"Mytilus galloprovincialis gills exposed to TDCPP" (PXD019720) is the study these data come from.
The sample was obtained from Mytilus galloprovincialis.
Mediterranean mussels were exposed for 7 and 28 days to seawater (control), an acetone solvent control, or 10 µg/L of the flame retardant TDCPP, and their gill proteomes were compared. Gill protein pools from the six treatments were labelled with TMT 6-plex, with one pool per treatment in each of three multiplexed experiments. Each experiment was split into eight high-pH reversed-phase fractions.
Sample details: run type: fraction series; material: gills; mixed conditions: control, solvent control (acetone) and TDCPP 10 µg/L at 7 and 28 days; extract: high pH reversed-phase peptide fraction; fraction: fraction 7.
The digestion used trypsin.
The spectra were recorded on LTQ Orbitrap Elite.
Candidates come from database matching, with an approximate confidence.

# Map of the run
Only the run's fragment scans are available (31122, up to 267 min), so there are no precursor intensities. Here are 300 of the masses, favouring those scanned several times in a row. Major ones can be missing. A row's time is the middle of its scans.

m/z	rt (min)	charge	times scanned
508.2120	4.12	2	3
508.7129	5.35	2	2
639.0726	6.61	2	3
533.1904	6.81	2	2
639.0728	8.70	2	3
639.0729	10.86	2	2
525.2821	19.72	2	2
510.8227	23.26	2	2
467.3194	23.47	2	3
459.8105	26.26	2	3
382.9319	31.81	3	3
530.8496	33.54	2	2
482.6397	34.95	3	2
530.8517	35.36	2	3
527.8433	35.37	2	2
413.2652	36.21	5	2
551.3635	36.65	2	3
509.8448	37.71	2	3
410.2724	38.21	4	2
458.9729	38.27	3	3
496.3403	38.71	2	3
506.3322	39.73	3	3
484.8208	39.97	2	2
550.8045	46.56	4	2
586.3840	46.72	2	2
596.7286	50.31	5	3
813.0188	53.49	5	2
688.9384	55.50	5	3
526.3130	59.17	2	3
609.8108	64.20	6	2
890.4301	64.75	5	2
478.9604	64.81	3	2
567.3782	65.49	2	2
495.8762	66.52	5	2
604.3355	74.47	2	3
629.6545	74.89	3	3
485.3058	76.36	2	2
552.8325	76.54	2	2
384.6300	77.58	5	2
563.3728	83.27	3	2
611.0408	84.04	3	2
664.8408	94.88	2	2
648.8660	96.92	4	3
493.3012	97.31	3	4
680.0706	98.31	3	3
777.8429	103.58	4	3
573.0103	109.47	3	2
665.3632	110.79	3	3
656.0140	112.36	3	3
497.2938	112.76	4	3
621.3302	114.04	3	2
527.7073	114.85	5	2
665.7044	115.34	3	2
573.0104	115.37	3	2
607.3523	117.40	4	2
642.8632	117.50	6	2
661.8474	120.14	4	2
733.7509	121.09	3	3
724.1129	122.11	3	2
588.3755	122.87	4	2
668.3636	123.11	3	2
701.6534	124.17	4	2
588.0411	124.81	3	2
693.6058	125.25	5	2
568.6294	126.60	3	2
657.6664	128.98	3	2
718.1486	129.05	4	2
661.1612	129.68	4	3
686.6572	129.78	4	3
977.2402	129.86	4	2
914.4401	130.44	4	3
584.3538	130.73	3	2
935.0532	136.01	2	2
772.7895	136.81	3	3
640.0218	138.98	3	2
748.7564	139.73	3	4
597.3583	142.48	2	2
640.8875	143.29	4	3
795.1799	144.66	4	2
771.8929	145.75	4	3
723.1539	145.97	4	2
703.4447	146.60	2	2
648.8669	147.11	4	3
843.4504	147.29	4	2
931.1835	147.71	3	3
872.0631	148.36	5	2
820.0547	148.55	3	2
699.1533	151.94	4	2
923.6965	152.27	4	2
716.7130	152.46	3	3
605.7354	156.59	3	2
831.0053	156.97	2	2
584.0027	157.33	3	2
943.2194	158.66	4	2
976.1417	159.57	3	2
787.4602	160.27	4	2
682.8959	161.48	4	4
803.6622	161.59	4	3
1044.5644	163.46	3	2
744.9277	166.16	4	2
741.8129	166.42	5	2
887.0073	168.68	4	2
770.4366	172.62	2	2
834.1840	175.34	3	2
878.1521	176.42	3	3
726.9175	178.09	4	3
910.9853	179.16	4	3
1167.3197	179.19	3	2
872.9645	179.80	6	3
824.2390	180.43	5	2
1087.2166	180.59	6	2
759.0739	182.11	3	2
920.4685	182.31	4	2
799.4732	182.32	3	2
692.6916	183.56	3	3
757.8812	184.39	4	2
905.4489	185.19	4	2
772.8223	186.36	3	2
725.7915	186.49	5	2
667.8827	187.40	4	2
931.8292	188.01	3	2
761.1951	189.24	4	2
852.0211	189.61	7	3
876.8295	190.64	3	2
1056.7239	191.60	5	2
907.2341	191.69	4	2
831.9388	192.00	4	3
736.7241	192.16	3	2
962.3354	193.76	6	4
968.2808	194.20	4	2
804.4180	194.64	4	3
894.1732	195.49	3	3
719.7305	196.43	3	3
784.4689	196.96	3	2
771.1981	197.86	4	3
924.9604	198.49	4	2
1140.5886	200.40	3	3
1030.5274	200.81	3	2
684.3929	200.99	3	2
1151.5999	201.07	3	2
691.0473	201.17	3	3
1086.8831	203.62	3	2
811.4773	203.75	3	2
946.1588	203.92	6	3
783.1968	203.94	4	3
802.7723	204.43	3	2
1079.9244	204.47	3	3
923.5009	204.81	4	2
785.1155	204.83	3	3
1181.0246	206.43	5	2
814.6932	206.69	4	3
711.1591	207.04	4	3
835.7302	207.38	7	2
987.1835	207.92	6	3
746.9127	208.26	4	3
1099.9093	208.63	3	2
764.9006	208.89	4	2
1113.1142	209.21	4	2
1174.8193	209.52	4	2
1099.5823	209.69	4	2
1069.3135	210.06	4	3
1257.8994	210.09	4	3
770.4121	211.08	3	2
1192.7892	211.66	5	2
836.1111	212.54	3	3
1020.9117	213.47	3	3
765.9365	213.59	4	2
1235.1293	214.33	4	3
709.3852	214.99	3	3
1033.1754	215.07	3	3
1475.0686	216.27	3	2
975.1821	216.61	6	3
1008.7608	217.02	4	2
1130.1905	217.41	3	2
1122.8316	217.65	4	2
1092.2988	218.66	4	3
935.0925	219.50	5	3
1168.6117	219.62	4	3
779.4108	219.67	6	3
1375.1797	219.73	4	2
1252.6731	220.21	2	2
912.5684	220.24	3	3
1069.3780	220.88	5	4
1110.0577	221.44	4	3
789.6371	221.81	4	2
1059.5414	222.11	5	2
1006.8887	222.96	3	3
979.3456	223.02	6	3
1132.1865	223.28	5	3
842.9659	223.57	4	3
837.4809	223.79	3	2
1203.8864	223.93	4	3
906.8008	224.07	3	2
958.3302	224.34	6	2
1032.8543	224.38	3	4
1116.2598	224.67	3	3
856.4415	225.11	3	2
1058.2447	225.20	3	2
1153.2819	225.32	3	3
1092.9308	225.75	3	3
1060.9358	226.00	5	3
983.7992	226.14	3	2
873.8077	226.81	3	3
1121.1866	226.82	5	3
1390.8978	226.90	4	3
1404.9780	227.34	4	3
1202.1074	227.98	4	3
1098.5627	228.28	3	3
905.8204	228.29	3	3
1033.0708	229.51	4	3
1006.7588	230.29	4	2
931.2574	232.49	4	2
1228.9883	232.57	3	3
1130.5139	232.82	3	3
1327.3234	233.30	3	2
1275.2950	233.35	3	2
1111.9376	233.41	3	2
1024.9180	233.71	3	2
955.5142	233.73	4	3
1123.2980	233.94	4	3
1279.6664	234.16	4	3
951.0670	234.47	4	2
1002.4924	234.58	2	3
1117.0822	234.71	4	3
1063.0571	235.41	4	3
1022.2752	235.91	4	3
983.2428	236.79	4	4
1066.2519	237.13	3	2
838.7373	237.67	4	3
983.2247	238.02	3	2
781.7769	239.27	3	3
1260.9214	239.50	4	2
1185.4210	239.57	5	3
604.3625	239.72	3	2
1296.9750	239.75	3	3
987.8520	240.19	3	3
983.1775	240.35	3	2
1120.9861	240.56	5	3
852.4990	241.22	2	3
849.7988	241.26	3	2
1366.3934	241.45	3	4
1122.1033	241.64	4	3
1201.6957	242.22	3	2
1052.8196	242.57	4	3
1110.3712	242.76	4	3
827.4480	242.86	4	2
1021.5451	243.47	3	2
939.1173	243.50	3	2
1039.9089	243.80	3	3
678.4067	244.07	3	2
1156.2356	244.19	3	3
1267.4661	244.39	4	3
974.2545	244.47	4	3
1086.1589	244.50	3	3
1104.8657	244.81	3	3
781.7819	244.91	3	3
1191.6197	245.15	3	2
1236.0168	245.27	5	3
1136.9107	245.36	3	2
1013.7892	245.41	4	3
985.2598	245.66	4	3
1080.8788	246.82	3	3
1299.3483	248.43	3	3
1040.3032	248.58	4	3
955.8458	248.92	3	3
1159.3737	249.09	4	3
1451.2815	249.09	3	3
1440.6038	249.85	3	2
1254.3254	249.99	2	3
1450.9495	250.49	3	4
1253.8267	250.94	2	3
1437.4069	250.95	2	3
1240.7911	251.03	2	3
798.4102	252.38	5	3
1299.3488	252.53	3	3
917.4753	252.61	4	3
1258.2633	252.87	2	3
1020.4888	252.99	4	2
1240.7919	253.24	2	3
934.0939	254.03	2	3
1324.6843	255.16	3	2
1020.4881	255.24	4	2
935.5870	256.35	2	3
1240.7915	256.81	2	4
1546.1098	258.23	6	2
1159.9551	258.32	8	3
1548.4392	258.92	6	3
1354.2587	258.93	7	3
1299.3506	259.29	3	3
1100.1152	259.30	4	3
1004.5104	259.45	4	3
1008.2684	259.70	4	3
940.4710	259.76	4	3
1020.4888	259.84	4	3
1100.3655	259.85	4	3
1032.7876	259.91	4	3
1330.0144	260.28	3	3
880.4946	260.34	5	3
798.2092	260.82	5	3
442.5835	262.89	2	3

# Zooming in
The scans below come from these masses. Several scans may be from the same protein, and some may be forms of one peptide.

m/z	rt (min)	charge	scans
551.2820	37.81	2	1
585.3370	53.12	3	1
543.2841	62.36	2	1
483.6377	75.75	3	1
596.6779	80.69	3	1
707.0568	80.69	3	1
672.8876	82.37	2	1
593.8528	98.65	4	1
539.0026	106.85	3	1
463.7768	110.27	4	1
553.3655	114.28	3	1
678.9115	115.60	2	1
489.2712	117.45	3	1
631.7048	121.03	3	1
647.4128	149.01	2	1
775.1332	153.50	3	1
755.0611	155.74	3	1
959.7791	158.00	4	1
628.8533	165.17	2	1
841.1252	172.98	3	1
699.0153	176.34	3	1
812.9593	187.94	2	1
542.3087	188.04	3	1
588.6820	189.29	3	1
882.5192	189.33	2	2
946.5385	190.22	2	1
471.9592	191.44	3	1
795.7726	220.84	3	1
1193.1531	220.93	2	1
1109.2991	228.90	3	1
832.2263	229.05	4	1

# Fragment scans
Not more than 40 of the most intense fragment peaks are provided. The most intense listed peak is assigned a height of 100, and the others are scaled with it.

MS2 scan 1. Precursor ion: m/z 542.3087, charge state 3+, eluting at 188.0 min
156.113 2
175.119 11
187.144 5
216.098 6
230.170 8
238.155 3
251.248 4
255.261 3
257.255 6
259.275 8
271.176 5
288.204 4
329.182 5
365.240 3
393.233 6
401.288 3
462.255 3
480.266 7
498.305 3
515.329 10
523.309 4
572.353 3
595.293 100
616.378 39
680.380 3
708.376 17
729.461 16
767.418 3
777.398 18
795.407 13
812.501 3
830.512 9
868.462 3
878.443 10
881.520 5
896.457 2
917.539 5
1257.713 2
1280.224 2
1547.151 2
Possible identities:
1) (+229.16)-YSDLSTLTNLLR (99%)
Protein: Collagen, type VI, alpha (MGAL_10B022863, A0A8B6H779)
Assignments: 175.12 y1, 288.20 y2, 401.29 y3, 515.33 y4, 616.38 y5, 729.46 y6, 830.51 y7, 917.54 y8, 393.23 b1, 480.27 b2, 595.29 b3, 708.38 b4, 795.41 b5, 896.46 b6, 271.18 y2-NH3, 498.31 y4-NH3, 812.50 y7-H2O, 462.26 b2-H2O, 777.40 b5-H2O, 878.44 b6-H2O, 680.38 a4, 767.42 a5, 868.46 a6, 216.10 int. TN, 329.18 int. LTN, 230.17 tag ion

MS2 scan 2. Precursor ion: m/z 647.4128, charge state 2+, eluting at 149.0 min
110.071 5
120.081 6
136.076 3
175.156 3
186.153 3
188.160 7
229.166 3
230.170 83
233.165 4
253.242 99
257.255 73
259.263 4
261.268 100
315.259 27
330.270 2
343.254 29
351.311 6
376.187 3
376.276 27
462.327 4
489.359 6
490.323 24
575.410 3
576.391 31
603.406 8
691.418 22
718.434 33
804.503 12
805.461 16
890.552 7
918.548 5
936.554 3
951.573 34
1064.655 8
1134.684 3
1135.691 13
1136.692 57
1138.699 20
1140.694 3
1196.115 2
Possible identities:
1) (+229.16)-IFIDSIK(+229.16) (80%)
2) (+229.16)-LFIDSIK(+229.16) (15%)
Leucine and isoleucine cannot be told apart here.
Protein: Laminin G domain-containing protein (MGAL_10B092396A, A0A8B6CD52)
Assignments, assuming the first: 376.28 y1, 489.36 y2, 576.39 y3, 691.42 y4, 804.50 y5, 951.57 y6, 343.25 b1, 490.32 b2, 603.41 b3, 718.43 b4, 805.46 b5, 918.55 b6, 315.26 a1, 462.33 a2, 575.41 a3, 890.55 a6, 376.19 int. FID, 120.08 F immonium, 230.17 tag ion

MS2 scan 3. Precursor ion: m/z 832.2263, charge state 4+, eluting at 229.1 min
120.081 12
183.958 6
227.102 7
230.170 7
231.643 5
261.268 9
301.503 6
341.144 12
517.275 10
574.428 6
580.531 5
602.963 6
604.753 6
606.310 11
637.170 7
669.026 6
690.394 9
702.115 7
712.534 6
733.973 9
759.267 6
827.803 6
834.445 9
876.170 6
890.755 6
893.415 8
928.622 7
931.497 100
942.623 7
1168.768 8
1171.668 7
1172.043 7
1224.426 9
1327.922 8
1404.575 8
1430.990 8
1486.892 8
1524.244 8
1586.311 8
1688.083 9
Possible identities:
1) (+229.16)-LDLK(+229.16)PVLEETIVPENFVPLGFPTGSR (60%)
2) none of these (40%)
Protein: Collagen, type VI, alpha (MGAL_10B022863, A0A8B6H779), if the peptide is right
Assignments: 517.28 y5, 834.45 y8, 931.50 y9, 928.62 b4, 341.14 int. PEN, 120.08 F immonium, 230.17 tag ion

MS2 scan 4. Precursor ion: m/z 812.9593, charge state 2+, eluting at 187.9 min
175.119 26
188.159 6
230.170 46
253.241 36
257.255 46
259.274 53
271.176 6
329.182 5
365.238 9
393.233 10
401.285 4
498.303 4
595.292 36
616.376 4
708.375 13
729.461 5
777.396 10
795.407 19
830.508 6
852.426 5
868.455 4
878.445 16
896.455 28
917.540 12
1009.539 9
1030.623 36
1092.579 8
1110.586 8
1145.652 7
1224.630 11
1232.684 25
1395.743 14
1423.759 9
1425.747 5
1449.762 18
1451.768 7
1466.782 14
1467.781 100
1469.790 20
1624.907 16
Same neutral mass as scan 1, in a different charge state and at about the same time. Shared peaks include scan 1's b5, b6, y1, y3, y5, y6, y7 and y8.
Possible identities:
1) (+229.16)-YSDLSTLTNLLR (99%)
Protein: Collagen, type VI, alpha (MGAL_10B022863, A0A8B6H779)
Assignments: 175.12 y1, 401.29 y3, 616.38 y5, 729.46 y6, 365.24 y6++, 830.51 y7, 917.54 y8, 1030.62 y9, 1145.65 y10, 1232.68 y11, 393.23 b1, 595.29 b3, 708.38 b4, 795.41 b5, 896.46 b6, 1009.54 b7, 1110.59 b8, 1224.63 b9, 271.18 y2-NH3, 498.30 y4-NH3, 777.40 b5-H2O, 878.45 b6-H2O, 1092.58 b8-H2O, 868.46 a6, 1624.91 prec, 329.18 int. LTN, 230.17 tag ion

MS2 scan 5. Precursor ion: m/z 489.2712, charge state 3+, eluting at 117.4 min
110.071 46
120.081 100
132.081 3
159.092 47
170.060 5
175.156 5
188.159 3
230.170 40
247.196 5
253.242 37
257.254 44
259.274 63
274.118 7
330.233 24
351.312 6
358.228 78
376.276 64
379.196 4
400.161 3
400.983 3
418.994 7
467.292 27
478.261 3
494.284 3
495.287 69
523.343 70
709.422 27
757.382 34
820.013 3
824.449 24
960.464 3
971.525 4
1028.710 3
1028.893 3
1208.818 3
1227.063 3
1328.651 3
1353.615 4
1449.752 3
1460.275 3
Possible identities:
1) (+229.16)-QHFDWFK(+229.16) (99%)
Protein: Collagen, type VI, alpha (MGAL_10B022863, A0A8B6H779)
Assignments: 376.28 y1, 523.34 y2, 709.42 y3, 824.45 y4, 971.53 y5, 358.23 b1, 495.29 b2, 757.38 b4, 379.20 b4++, 478.26 b2-NH3, 330.23 a1, 467.29 a2, 400.16 int. HFD, 110.07 H immonium, 120.08 F immonium, 159.09 W immonium, 230.17 tag ion

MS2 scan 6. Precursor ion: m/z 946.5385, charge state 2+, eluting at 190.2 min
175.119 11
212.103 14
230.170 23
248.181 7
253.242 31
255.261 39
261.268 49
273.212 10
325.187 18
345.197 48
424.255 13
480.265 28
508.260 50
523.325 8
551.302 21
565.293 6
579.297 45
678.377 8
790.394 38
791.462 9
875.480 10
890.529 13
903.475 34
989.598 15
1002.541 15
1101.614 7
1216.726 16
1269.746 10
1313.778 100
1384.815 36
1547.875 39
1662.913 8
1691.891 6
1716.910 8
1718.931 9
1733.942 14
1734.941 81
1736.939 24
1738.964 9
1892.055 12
Possible identities:
1) (+229.16)-DYAPNIVVLITTSTR (99%)
Protein: Collagen, type VI, alpha (MGAL_10B022863, A0A8B6H779)
Assignments: 175.12 y1, 565.29 y5, 678.38 y6, 791.46 y7, 890.53 y8, 989.60 y9, 1216.73 y11, 1313.78 y12, 1384.82 y13, 1547.88 y14, 345.20 b1, 508.26 b2, 579.30 b3, 790.39 b5, 903.48 b6, 1002.54 b7, 1101.61 b8, 480.27 a2, 551.30 a3, 875.48 a6, 212.10 int. PN, 325.19 int. PNI, 424.26 int. PNIV, 523.33 int. PNIVV, 230.17 tag ion

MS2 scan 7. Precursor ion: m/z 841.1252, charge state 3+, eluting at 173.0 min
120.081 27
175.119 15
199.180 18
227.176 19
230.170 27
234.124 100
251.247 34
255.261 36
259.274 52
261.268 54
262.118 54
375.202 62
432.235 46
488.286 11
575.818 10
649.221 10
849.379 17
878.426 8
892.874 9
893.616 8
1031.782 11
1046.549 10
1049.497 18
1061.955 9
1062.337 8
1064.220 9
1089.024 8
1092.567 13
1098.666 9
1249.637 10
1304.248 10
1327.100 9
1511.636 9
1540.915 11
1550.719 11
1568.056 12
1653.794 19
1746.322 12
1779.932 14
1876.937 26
Possible identities:
1) NFILLITGQDK(+229.16)SLSTNDAWR (90%)
Protein: Collagen, type VI, alpha (MGAL_10B022863, A0A8B6H779)
Assignments: 175.12 y1, 432.24 y3, 849.38 y7, 1049.50 y9, 262.12 b2, 375.20 b3, 488.29 b4, 234.12 a2, 199.18 int. IL-CO, 227.18 int. IL, 120.08 F immonium, 230.17 tag ion

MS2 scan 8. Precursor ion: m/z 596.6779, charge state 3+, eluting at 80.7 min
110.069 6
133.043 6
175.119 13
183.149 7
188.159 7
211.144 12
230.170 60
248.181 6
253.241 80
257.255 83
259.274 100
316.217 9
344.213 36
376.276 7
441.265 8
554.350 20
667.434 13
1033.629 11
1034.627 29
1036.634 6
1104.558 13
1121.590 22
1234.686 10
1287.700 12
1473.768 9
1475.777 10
Possible identities:
1) (+229.16)-NPLIC(+57.02)QSDVK(+229.16)R (99%)
Protein: Uncharacterized protein (AM593_03328, A0A3L5TSG4)
Assignments: 175.12 y1, 1121.59 y7, 1234.69 y8, 344.21 b1, 441.27 b2, 554.35 b3, 667.43 b4, 1104.56 y7-NH3, 316.22 a1, 133.04 C(cam) immonium, 230.17 tag ion

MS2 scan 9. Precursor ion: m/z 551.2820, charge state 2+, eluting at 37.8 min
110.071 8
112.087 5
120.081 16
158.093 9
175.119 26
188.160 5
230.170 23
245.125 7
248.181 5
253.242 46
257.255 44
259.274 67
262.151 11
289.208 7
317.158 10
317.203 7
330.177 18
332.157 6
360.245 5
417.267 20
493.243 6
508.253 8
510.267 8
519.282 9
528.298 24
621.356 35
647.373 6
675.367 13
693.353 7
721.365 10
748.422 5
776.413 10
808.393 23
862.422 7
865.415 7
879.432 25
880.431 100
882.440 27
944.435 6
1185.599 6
Possible identities:
1) (+229.16)-SQM(+15.99)FTSR (98%)
Protein: Collagen, type VI, alpha (MGAL_10B022863, A0A8B6H779)
Assignments: 175.12 y1, 262.15 y2, 510.27 y4, 317.20 b1, 158.09 y1-NH3, 245.13 y2-NH3, 493.24 y4-NH3, 528.30 b3-CH4SO, 675.37 b4-CH4SO, 721.37 b4-H2O, 776.41 b5-CH4SO, 289.21 a1, 417.27 a2, 519.28 prec-CH4SO++, 112.09 R-NH3 immonium, 120.08 F immonium, 230.17 tag ion

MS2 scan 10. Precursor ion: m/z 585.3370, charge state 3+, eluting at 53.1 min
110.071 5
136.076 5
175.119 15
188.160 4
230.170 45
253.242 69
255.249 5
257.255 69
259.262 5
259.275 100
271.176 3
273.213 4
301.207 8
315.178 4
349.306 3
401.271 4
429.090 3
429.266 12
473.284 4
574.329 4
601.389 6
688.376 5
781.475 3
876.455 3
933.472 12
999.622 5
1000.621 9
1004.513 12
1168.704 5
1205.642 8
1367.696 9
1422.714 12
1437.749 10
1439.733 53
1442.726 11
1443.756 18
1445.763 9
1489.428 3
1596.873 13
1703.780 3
Possible identities:
1) (+229.16)-YK(+229.16)AGSTNTAGGLR (90%)
Protein: Collagen, type VI, alpha (MGAL_10B022863, A0A8B6H779)
Assignments: 175.12 y1, 473.28 y5, 574.33 y6, 688.38 y7, 876.46 y9, 933.47 y10, 1004.51 y11, 271.18 y2-NH3, 136.08 Y immonium, 230.17 tag ion

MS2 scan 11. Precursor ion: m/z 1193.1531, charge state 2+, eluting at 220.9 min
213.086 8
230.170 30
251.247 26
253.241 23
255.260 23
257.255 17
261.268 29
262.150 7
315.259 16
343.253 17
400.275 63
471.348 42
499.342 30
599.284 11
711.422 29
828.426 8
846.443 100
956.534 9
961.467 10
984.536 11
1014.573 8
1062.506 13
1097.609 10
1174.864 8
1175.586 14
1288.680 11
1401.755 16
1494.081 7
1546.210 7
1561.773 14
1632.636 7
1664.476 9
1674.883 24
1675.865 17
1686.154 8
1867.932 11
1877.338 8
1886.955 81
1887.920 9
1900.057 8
Possible identities:
1) (+229.16)-LGVPDIC(+57.02)LILTDGVSNINSR (99%)
Protein: Collagen, type VI, alpha (MGAL_10B022863, A0A8B6H779)
Assignments: 262.15 y2, 846.44 y8, 961.47 y9, 1062.51 y10, 1175.59 y11, 1288.68 y12, 1401.76 y13, 1561.77 y14, 1674.88 y15, 1886.96 y17, 343.25 b1, 400.28 b2, 499.34 b3, 711.42 b5, 984.54 b7, 1097.61 b8, 828.43 y8-H2O, 315.26 a1, 471.35 a3, 956.53 a7, 213.09 int. PD, 599.28 int. PDIC(+57.02)L, 230.17 tag ion

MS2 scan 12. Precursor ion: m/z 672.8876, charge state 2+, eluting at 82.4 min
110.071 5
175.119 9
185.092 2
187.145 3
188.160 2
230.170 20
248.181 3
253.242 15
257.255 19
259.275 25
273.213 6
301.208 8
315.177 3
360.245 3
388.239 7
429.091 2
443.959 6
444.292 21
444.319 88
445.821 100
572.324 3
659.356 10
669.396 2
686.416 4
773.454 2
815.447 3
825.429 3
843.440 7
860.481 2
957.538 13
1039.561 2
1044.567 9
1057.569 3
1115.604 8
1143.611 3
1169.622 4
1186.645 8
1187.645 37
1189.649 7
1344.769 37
Possible identities:
1) (+229.16)-ASPSSPSLTIR (99%)
Protein: Collagen, type VI, alpha (MGAL_10B022863, A0A8B6H779)
Assignments: 175.12 y1, 686.42 y6, 773.45 y7, 860.48 y8, 957.54 y9, 1044.57 y10, 301.21 b1, 388.24 b2, 572.32 b4, 659.36 b5, 843.44 b7, 1057.57 b9, 669.40 y6-NH3, 825.43 b7-H2O, 1039.56 b9-H2O, 273.21 a1, 360.25 a2, 815.45 a7, 1344.77 prec, 230.17 tag ion

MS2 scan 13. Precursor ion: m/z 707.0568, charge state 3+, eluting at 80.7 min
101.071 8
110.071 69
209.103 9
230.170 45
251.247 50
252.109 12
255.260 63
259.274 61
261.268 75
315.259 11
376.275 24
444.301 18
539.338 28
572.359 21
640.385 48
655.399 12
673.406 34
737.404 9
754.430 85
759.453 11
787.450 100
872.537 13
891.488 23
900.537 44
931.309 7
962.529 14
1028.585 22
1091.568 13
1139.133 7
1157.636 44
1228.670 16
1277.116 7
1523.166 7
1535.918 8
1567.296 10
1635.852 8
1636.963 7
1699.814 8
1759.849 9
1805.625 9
Possible identities:
1) (+229.16)-ITQTNIQEAHNTYK(+229.16) (99%)
Protein: Uncharacterized protein (AM593_03328, A0A3L5TSG4)
Assignments: 376.28 y1, 539.34 y2, 640.39 y3, 754.43 y4, 891.49 y5, 962.53 y6, 1091.57 y7, 444.30 b2, 572.36 b3, 673.41 b4, 787.45 b5, 900.54 b6, 1028.59 b7, 1157.64 b8, 1228.67 b9, 737.40 y4-NH3, 655.40 b4-H2O, 315.26 a1, 759.45 a5, 872.54 a6, 209.10 int. AH, 252.11 int. HN, 101.07 Q immonium, 110.07 H immonium, 230.17 tag ion

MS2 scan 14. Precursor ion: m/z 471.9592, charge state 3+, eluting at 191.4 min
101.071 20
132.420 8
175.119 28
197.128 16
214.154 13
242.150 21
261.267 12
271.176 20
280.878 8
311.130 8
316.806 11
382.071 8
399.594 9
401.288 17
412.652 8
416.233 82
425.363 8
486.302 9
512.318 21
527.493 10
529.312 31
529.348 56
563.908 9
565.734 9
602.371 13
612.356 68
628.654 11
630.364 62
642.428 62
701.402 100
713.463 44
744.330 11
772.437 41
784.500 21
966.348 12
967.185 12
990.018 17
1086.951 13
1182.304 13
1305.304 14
Possible identities:
1) (+229.16)-ADLTAALQLLR (99%)
Protein: Collagen, type VI, alpha (MGAL_10B022863, A0A8B6H779)
Assignments: 175.12 y1, 401.29 y3, 529.35 y4, 642.43 y5, 713.46 y6, 784.50 y7, 416.23 b2, 529.31 b3, 630.36 b4, 701.40 b5, 772.44 b6, 271.18 y2-NH3, 512.32 y4-NH3, 612.36 b4-H2O, 602.37 a4, 214.15 int. LQ-CO, 242.15 int. LQ, 101.07 Q immonium

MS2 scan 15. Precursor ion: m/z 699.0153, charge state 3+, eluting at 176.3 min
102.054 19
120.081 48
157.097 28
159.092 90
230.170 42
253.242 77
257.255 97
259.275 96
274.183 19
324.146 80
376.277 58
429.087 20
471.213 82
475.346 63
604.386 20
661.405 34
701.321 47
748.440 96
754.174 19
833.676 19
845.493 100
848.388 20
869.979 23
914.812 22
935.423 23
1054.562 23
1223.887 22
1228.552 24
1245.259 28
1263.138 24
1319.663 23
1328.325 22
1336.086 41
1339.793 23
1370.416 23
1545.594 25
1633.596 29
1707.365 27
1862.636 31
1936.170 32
Possible identities:
1) WHFMVFSWEPSGEVK(+229.16) (99%)
Protein: Laminin G domain-containing protein (MGAL_10B092396A, A0A8B6CD52)
Assignments: 376.28 y1, 475.35 y2, 604.39 y3, 661.41 y4, 748.44 y5, 845.49 y6, 324.15 b2, 471.21 b3, 701.32 b5, 848.39 b6, 935.42 b7, 102.05 E immonium, 120.08 F immonium, 159.09 W immonium, 230.17 tag ion

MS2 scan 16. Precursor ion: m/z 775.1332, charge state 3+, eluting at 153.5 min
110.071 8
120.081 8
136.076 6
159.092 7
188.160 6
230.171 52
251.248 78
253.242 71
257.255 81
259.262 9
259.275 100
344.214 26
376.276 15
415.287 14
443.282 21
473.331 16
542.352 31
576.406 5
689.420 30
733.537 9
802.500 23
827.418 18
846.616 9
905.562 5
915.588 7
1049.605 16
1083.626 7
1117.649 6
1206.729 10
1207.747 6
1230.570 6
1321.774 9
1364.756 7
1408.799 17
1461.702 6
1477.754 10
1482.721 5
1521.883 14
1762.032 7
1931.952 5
Possible identities:
1) (+229.16)-NVVFLLSDGSTDIK(+229.16)K(+229.16) (99%)
Protein: Collagen, type VI, alpha (MGAL_10B022863, A0A8B6H779)
Assignments: 376.28 y1, 733.54 y2, 846.62 y3, 1206.73 y7, 1321.77 y8, 1408.80 y9, 1521.88 y10, 344.21 b1, 443.28 b2, 542.35 b3, 689.42 b4, 802.50 b5, 915.59 b6, 1117.65 b8, 1477.75 b12, 415.29 a2, 120.08 F immonium, 230.17 tag ion

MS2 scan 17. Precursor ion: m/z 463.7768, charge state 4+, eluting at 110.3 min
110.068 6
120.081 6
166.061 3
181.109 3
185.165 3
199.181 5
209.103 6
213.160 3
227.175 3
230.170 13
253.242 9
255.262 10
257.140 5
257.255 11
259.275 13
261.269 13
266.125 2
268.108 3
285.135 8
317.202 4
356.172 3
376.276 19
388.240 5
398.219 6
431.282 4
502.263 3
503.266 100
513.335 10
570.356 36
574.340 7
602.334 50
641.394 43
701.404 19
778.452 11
Possible identities:
1) (+229.16)-SADVVILFHAGHK(+229.16) (99%)
Protein: Collagen, type VI, alpha (MGAL_10B022863, A0A8B6H779)
Assignments: 376.28 y1, 513.34 y2, 570.36 y3, 641.39 y4, 778.45 y5, 317.20 b1, 388.24 b2, 503.27 b3, 602.33 b4, 701.40 b5, 574.34 a4, 181.11 int. HA-CO, 185.17 int. VI-CO, 199.18 int. IL-CO, 209.10 int. HA, 213.16 int. VI, 227.18 int. IL, 257.14 int. FH-CO, 266.13 int. HAG, 285.14 int. FH, 356.17 int. FHA, 398.22 int. LFH, 120.08 F immonium, 230.17 tag ion

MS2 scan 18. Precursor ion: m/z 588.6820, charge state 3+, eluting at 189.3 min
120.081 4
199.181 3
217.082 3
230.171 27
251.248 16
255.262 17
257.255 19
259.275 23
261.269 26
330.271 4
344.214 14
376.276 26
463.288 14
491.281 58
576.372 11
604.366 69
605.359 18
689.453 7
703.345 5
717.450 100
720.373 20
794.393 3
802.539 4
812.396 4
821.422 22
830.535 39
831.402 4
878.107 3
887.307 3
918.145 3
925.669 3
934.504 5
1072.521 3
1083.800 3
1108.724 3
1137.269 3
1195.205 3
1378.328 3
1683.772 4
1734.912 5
Possible identities:
1) (+229.16)-NFILLLTDNDK(+229.16) (99%)
Protein: Collagen, type VI, alpha (MGAL_10B022863, A0A8B6H779)
Assignments: 376.28 y1, 720.37 y4, 821.42 y5, 934.50 y6, 344.21 b1, 491.28 b2, 604.37 b3, 717.45 b4, 830.54 b5, 703.35 y4-NH3, 463.29 a2, 576.37 a3, 689.45 a4, 802.54 a5, 217.08 int. TD, 120.08 F immonium, 230.17 tag ion

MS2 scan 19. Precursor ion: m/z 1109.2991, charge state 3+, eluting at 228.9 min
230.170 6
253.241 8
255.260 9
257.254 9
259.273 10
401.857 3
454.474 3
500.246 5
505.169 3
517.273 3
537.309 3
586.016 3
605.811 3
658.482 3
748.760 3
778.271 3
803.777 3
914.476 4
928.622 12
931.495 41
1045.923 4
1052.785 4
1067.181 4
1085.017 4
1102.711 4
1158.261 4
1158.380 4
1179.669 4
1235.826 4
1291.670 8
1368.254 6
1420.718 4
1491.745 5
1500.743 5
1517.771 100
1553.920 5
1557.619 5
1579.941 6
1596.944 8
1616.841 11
Possible identities:
1) (+229.16)-LDLK(+229.16)PVLEETIVPENFVPLGFPTGSR (90%)
Protein: Collagen, type VI, alpha (MGAL_10B022863, A0A8B6H779)
Assignments: 517.27 y5, 931.50 y9, 1291.67 y12, 1420.72 y13, 1517.77 y14, 1616.84 y15, 928.62 b4, 1596.94 b10, 500.25 y5-NH3, 914.48 y9-NH3, 1500.74 y14-NH3, 1579.94 b10-NH3, 230.17 tag ion

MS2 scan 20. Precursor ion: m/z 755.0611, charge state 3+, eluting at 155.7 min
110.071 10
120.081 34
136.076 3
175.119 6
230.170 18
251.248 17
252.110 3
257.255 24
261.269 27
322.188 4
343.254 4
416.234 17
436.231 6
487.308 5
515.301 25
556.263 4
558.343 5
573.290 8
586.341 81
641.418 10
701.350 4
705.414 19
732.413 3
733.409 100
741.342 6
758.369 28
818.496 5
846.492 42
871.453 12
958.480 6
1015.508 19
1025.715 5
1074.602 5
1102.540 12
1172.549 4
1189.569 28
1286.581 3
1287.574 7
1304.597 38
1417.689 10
Possible identities:
1) (+229.16)-ADVAFLIDSSGSIGQHNFR (99%)
Protein: Collagen, type VI, alpha (MGAL_10B022863, A0A8B6H779)
Assignments: 175.12 y1, 322.19 y2, 436.23 y3, 573.29 y4, 701.35 y5, 758.37 y6, 871.45 y7, 958.48 y8, 1015.51 y9, 1102.54 y10, 1189.57 y11, 1304.60 y12, 1417.69 y13, 416.23 b2, 515.30 b3, 586.34 b4, 733.41 b5, 846.49 b6, 1074.60 b8, 556.26 y4-NH3, 741.34 y6-NH3, 1172.55 y11-NH3, 1286.58 y12-H2O, 1287.57 y12-NH3, 487.31 a3, 558.34 a4, 705.41 a5, 818.50 a6, 252.11 int. HN, 110.07 H immonium, 120.08 F immonium, 230.17 tag ion

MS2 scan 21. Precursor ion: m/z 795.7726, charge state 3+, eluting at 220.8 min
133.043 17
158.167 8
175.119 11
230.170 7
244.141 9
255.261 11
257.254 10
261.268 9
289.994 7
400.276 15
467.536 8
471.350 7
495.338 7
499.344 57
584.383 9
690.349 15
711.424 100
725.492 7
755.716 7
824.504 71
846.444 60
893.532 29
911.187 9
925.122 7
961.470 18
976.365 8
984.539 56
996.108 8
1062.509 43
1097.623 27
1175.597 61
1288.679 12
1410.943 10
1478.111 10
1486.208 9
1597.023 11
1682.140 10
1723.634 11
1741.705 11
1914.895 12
Same neutral mass as scan 11, at another charge and at about the same time. The peaks in common include scan 11's b5, b7, b8, y8, y9, y10, y11 and y12.
Possible identities:
1) (+229.16)-LGVPDIC(+57.02)LILTDGVSNINSR (99%)
Protein: Collagen, type VI, alpha (MGAL_10B022863, A0A8B6H779)
Assignments: 175.12 y1, 690.35 y6, 846.44 y8, 961.47 y9, 1062.51 y10, 1175.60 y11, 1288.68 y12, 400.28 b2, 499.34 b3, 711.42 b5, 824.50 b6, 984.54 b7, 1097.62 b8, 244.14 y2-H2O, 471.35 a3, 133.04 C(cam) immonium, 230.17 tag ion

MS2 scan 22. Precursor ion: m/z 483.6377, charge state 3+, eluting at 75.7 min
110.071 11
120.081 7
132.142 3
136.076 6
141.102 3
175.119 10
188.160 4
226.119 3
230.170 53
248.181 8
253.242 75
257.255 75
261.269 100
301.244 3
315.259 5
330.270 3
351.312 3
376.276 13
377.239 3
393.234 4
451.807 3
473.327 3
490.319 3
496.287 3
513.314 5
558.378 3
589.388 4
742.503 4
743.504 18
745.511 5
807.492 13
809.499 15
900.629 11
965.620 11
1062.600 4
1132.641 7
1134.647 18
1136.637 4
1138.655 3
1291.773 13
Possible identities:
1) (+229.16)-YVSK(+229.16)PQLR (90%)
Protein: Collagen, type VI, alpha (MGAL_10B022863, A0A8B6H779)
Assignments: 175.12 y1, 513.31 y4, 393.23 b1, 496.29 y4-NH3, 136.08 Y immonium, 230.17 tag ion

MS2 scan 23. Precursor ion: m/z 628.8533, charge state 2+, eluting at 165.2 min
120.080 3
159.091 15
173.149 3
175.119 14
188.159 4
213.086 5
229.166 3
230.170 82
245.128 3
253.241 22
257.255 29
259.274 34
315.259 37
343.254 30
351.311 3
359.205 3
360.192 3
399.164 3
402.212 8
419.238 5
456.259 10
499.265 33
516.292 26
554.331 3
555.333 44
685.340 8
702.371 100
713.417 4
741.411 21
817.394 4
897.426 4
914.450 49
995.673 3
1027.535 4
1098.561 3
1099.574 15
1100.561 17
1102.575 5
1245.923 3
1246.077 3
Possible identities:
1) (+229.16)-IPDWPPFR (99%)
Protein: Collagen, type VI, alpha (MGAL_10B022863, A0A8B6H779)
Assignments: 175.12 y1, 419.24 y3, 516.29 y4, 702.37 y5, 817.39 y6, 914.45 y7, 343.25 b1, 555.33 b3, 741.41 b4, 402.21 y3-NH3, 499.27 y4-NH3, 685.34 y5-NH3, 897.43 y7-NH3, 315.26 a1, 713.42 a4, 213.09 int. PD, 245.13 int. PF, 399.16 int. PDW, 120.08 F immonium, 159.09 W immonium, 230.17 tag ion

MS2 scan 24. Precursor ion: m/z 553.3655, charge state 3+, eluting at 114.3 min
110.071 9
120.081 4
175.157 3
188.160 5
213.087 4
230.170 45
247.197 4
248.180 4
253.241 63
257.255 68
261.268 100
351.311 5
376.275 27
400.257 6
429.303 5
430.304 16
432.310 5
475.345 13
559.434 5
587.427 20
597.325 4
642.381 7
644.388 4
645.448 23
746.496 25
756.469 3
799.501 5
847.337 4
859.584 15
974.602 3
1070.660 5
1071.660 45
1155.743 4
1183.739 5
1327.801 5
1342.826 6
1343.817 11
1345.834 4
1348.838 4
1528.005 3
Possible identities:
1) (+229.16)-K(+229.16)PDITGLVK(+229.16) (99%)
Protein: Glycoside hydrolase family 38 N-terminal domain-containing protein (MGAL_10B019264, A0A8B6DJW8)
Assignments: 376.28 y1, 475.35 y2, 645.45 y4, 746.50 y5, 859.58 y6, 974.60 y7, 1071.66 y8, 587.43 b1, 799.50 b3, 400.26 b3++, 1070.66 b6, 1183.74 b7, 559.43 a1, 1155.74 a7, 597.33 int. PDITGL, 230.17 tag ion

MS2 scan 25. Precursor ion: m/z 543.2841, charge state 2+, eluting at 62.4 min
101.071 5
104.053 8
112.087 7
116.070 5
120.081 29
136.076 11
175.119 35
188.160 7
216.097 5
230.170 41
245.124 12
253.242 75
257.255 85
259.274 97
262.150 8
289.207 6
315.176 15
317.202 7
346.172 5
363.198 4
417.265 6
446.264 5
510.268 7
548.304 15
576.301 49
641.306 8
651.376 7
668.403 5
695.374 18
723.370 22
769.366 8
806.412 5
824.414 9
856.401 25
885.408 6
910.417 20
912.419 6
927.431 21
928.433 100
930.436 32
Relative to scan 9, the neutral mass is about 16.00 Da lighter. Recurring here: scan 9's b1, y1, y2 and y4.
Possible identities:
1) (+229.16)-SQMFTSR (99%)
Protein: Collagen, type VI, alpha (MGAL_10B022863, A0A8B6H779)
Assignments: 175.12 y1, 262.15 y2, 363.20 y3, 510.27 y4, 641.31 y5, 769.37 y6, 317.20 b1, 576.30 b3, 723.37 b4, 824.41 b5, 245.12 y2-NH3, 346.17 y3-NH3, 806.41 b5-H2O, 289.21 a1, 417.27 a2, 548.30 a3, 695.37 a4, 101.07 Q immonium, 104.05 M immonium, 112.09 R-NH3 immonium, 120.08 F immonium, 230.17 tag ion

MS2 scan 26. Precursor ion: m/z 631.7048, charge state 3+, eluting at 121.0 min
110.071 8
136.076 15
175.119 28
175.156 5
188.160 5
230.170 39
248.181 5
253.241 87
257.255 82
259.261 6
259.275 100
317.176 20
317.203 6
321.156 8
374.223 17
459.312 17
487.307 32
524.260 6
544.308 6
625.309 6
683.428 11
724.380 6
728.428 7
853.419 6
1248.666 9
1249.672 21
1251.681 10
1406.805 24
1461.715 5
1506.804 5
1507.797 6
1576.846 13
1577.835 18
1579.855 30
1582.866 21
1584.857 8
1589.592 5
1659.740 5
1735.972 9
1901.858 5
Possible identities:
1) (+229.16)-SGIPVK(+229.16)EVTWYR (99%)
Protein: Collagen, type VI, alpha (MGAL_10B022863, A0A8B6H779)
Assignments: 175.12 y1, 524.26 y3, 625.31 y4, 724.38 y5, 853.42 y6, 1406.81 y9, 317.20 b1, 374.22 b2, 487.31 b3, 683.43 b5, 321.16 y2-NH3, 459.31 a3, 136.08 Y immonium, 230.17 tag ion

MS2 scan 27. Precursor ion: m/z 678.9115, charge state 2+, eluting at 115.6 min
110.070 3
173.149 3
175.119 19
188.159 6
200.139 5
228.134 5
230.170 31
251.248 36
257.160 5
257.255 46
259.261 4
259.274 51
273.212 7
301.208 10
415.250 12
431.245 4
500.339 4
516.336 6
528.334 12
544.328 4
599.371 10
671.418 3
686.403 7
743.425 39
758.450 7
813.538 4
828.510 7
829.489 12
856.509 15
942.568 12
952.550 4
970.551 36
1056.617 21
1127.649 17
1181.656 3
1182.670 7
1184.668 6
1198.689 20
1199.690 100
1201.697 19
Possible identities:
1) (+229.16)-ANLASGINIVR (99%)
Protein: Collagen, type VI, alpha (MGAL_10B022863, A0A8B6H779)
Assignments: 175.12 y1, 671.42 y6, 758.45 y7, 829.49 y8, 942.57 y9, 1056.62 y10, 301.21 b1, 415.25 b2, 528.33 b3, 599.37 b4, 686.40 b5, 743.43 b6, 856.51 b7, 970.55 b8, 257.16 y2-NH3, 273.21 a1, 500.34 a3, 828.51 a7, 230.17 tag ion

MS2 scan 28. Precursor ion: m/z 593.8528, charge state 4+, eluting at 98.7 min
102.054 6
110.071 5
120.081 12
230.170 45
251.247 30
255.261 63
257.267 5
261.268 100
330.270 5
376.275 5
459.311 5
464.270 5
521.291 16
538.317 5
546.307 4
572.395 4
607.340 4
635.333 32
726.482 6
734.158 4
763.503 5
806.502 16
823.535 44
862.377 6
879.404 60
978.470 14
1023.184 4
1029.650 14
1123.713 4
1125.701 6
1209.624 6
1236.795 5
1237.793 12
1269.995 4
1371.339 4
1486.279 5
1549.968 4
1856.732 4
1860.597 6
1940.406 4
Possible identities:
1) (+229.16)-FSGNEDVLTK(+229.16)PPK(+229.16)PR (99%)
Protein: B box-type domain-containing protein (MGAL_10B004291, A0A8B6E387)
Assignments: 726.48 y4, 823.54 y5, 464.27 b2, 521.29 b3, 635.33 b4, 879.40 b6, 978.47 b7, 806.50 y5-NH3, 862.38 b6-NH3, 607.34 a4, 572.40 int. LTK(+229.16), 102.05 E immonium, 120.08 F immonium, 230.17 tag ion

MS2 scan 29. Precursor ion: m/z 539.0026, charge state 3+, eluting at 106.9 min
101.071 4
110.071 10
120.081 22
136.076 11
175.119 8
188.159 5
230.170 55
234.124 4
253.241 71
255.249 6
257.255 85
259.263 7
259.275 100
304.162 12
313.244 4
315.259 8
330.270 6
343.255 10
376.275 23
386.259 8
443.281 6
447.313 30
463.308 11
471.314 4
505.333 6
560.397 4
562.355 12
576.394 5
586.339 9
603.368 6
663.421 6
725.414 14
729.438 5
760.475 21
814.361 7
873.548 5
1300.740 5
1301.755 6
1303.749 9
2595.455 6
Possible identities:
1) (+229.16)-LQDRIPSLSK(+229.16) (99%)
Protein: Collagen, type VI, alpha (MGAL_10B022863, A0A8B6H779)
Assignments: 376.28 y1, 463.31 y2, 576.39 y3, 663.42 y4, 760.48 y5, 873.55 y6, 343.26 b1, 471.31 b2, 586.34 b3, 725.41 b4-NH3, 315.26 a1, 101.07 Q immonium, 230.17 tag ion

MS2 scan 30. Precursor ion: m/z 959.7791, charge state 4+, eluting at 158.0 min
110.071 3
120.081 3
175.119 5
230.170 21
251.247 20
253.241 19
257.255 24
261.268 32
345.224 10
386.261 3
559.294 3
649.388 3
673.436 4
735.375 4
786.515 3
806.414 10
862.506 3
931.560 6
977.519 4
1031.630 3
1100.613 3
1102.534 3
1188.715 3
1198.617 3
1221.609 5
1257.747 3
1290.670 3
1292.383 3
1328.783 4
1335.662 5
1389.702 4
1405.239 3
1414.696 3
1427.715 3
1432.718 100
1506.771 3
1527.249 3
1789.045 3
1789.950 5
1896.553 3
Possible identities:
1) (+229.16)-TK(+229.16)QDVLNAVDNVQYK(+229.16)PGGTTNVAGAFDAVR (90%)
Protein: Collagen, type VI, alpha (MGAL_10B022863, A0A8B6H779)
Assignments: 175.12 y1, 345.22 y3, 735.38 y7, 806.41 y8, 1221.61 y12, 1335.66 y14, 1432.72 y15, 1789.95 y16, 931.56 b4, 1257.75 b7, 1328.78 b8, 1414.70 y15-H2O, 649.39 int. QYK(+229.16), 120.08 F immonium, 230.17 tag ion

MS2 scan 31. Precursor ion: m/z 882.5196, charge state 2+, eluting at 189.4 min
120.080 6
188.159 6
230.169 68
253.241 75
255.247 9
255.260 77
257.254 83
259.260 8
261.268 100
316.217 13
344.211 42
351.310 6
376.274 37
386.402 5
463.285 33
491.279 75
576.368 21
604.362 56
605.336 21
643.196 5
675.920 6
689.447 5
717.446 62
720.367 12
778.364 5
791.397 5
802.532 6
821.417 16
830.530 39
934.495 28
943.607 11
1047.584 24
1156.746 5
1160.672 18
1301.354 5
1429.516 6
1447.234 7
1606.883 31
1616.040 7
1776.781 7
The same neutral mass as scan 18, at another charge and at about the same time. Recurring here: that scan's b2, b3, b4, b5, y1, y4, y5 and y6.
Possible identities:
1) (+229.16)-NFILLLTDNDK(+229.16) (99%)
Protein: Collagen, type VI, alpha (MGAL_10B022863, A0A8B6H779)
Assignments: 376.27 y1, 720.37 y4, 821.42 y5, 934.50 y6, 1047.58 y7, 1160.67 y8, 344.21 b1, 491.28 b2, 604.36 b3, 717.45 b4, 830.53 b5, 943.61 b6, 316.22 a1, 463.29 a2, 576.37 a3, 689.45 a4, 802.53 a5, 120.08 F immonium, 230.17 tag ion

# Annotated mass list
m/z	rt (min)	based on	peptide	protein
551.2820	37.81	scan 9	(+229.16)-SQM(+15.99)FTSR	Collagen, type VI, alpha (A0A8B6H779)
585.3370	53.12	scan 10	(+229.16)-YK(+229.16)AGSTNTAGGLR	Collagen, type VI, alpha (A0A8B6H779)
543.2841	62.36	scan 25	(+229.16)-SQMFTSR	Collagen, type VI, alpha (A0A8B6H779)
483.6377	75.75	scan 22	(+229.16)-YVSK(+229.16)PQLR	Collagen, type VI, alpha (A0A8B6H779)
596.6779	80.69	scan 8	(+229.16)-NPLIC(+57.02)QSDVK(+229.16)R	Uncharacterized protein (A0A3L5TSG4)
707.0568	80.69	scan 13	(+229.16)-ITQTNIQEAHNTYK(+229.16)	Uncharacterized protein (A0A3L5TSG4)
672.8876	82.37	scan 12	(+229.16)-ASPSSPSLTIR	Collagen, type VI, alpha (A0A8B6H779)
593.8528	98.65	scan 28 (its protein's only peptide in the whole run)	(+229.16)-FSGNEDVLTK(+229.16)PPK(+229.16)PR	B box-type domain-containing protein (A0A8B6E387) (rests on one peptide)
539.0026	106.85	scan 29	(+229.16)-LQDRIPSLSK(+229.16)	Collagen, type VI, alpha (A0A8B6H779)
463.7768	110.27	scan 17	(+229.16)-SADVVILFHAGHK(+229.16)	Collagen, type VI, alpha (A0A8B6H779)
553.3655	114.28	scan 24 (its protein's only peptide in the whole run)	(+229.16)-K(+229.16)PDITGLVK(+229.16)	Glycoside hydrolase family 38 N-terminal domain-containing protein (A0A8B6DJW8) (rests on one peptide)
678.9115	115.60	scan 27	(+229.16)-ANLASGINIVR	Collagen, type VI, alpha (A0A8B6H779)
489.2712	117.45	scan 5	(+229.16)-QHFDWFK(+229.16)	Collagen, type VI, alpha (A0A8B6H779)
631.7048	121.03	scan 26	(+229.16)-SGIPVK(+229.16)EVTWYR	Collagen, type VI, alpha (A0A8B6H779)
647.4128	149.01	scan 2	(+229.16)-IFIDSIK(+229.16) (I or L uncertain)	Laminin G domain-containing protein (A0A8B6CD52)
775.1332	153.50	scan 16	(+229.16)-NVVFLLSDGSTDIK(+229.16)K(+229.16)	Collagen, type VI, alpha (A0A8B6H779)
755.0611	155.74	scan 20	(+229.16)-ADVAFLIDSSGSIGQHNFR	Collagen, type VI, alpha (A0A8B6H779)
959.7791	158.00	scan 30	(+229.16)-TK(+229.16)QDVLNAVDNVQYK(+229.16)PGGTTNVAGAFDAVR	Collagen, type VI, alpha (A0A8B6H779)
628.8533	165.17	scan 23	(+229.16)-IPDWPPFR	Collagen, type VI, alpha (A0A8B6H779)
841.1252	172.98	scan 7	NFILLITGQDK(+229.16)SLSTNDAWR	Collagen, type VI, alpha (A0A8B6H779)
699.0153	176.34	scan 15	WHFMVFSWEPSGEVK(+229.16)	Laminin G domain-containing protein (A0A8B6CD52)
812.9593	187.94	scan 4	(+229.16)-YSDLSTLTNLLR	Collagen, type VI, alpha (A0A8B6H779)
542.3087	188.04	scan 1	(+229.16)-YSDLSTLTNLLR	Collagen, type VI, alpha (A0A8B6H779)
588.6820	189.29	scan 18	(+229.16)-NFILLLTDNDK(+229.16)	Collagen, type VI, alpha (A0A8B6H779)
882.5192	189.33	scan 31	(+229.16)-NFILLLTDNDK(+229.16)	Collagen, type VI, alpha (A0A8B6H779)
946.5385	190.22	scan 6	(+229.16)-DYAPNIVVLITTSTR	Collagen, type VI, alpha (A0A8B6H779)
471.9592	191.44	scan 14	(+229.16)-ADLTAALQLLR	Collagen, type VI, alpha (A0A8B6H779)
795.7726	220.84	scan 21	(+229.16)-LGVPDIC(+57.02)LILTDGVSNINSR	Collagen, type VI, alpha (A0A8B6H779)
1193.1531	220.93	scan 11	(+229.16)-LGVPDIC(+57.02)LILTDGVSNINSR	Collagen, type VI, alpha (A0A8B6H779)
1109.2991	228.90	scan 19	(+229.16)-LDLK(+229.16)PVLEETIVPENFVPLGFPTGSR	Collagen, type VI, alpha (A0A8B6H779)
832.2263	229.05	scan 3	(+229.16)-LDLK(+229.16)PVLEETIVPENFVPLGFPTGSR (uncertain)	Collagen, type VI, alpha (A0A8B6H779), if the peptide is right

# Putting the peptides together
- Scans 1, 4, 5, 6, 7, 9, 10, 11, 12, 14, 16, 17, 18, 19, 20, 21, 22, 23, 25, 26, 27, 29, 30 and 31: 20 peptides of Collagen, type VI, alpha (MGAL_10B022863, A0A8B6H779). These scans cover residues 316-326, 412-447, 453-465, 536-546, 1806-1817, 2599-2618, 2795-2814, 2913-2924, 3043-3053, 3190-3196, 4054-4083, 4711-4717, 4802-4812, 5324-5331, 5691-5705, 5823-5830, 5910-5924, 6036-6054 and 6334-6346 of its 6443 residues. Scan 3 may belong here too.
- Scans 2 and 15: 2 peptides of Laminin G domain-containing protein (MGAL_10B092396A, A0A8B6CD52). These scans cover residues 92-113 of its 352 residues.
- Scans 8 and 13: 2 peptides of Uncharacterized protein (AM593_03328, A0A3L5TSG4). These scans cover residues 34-44 and 63-76 of its 246 residues.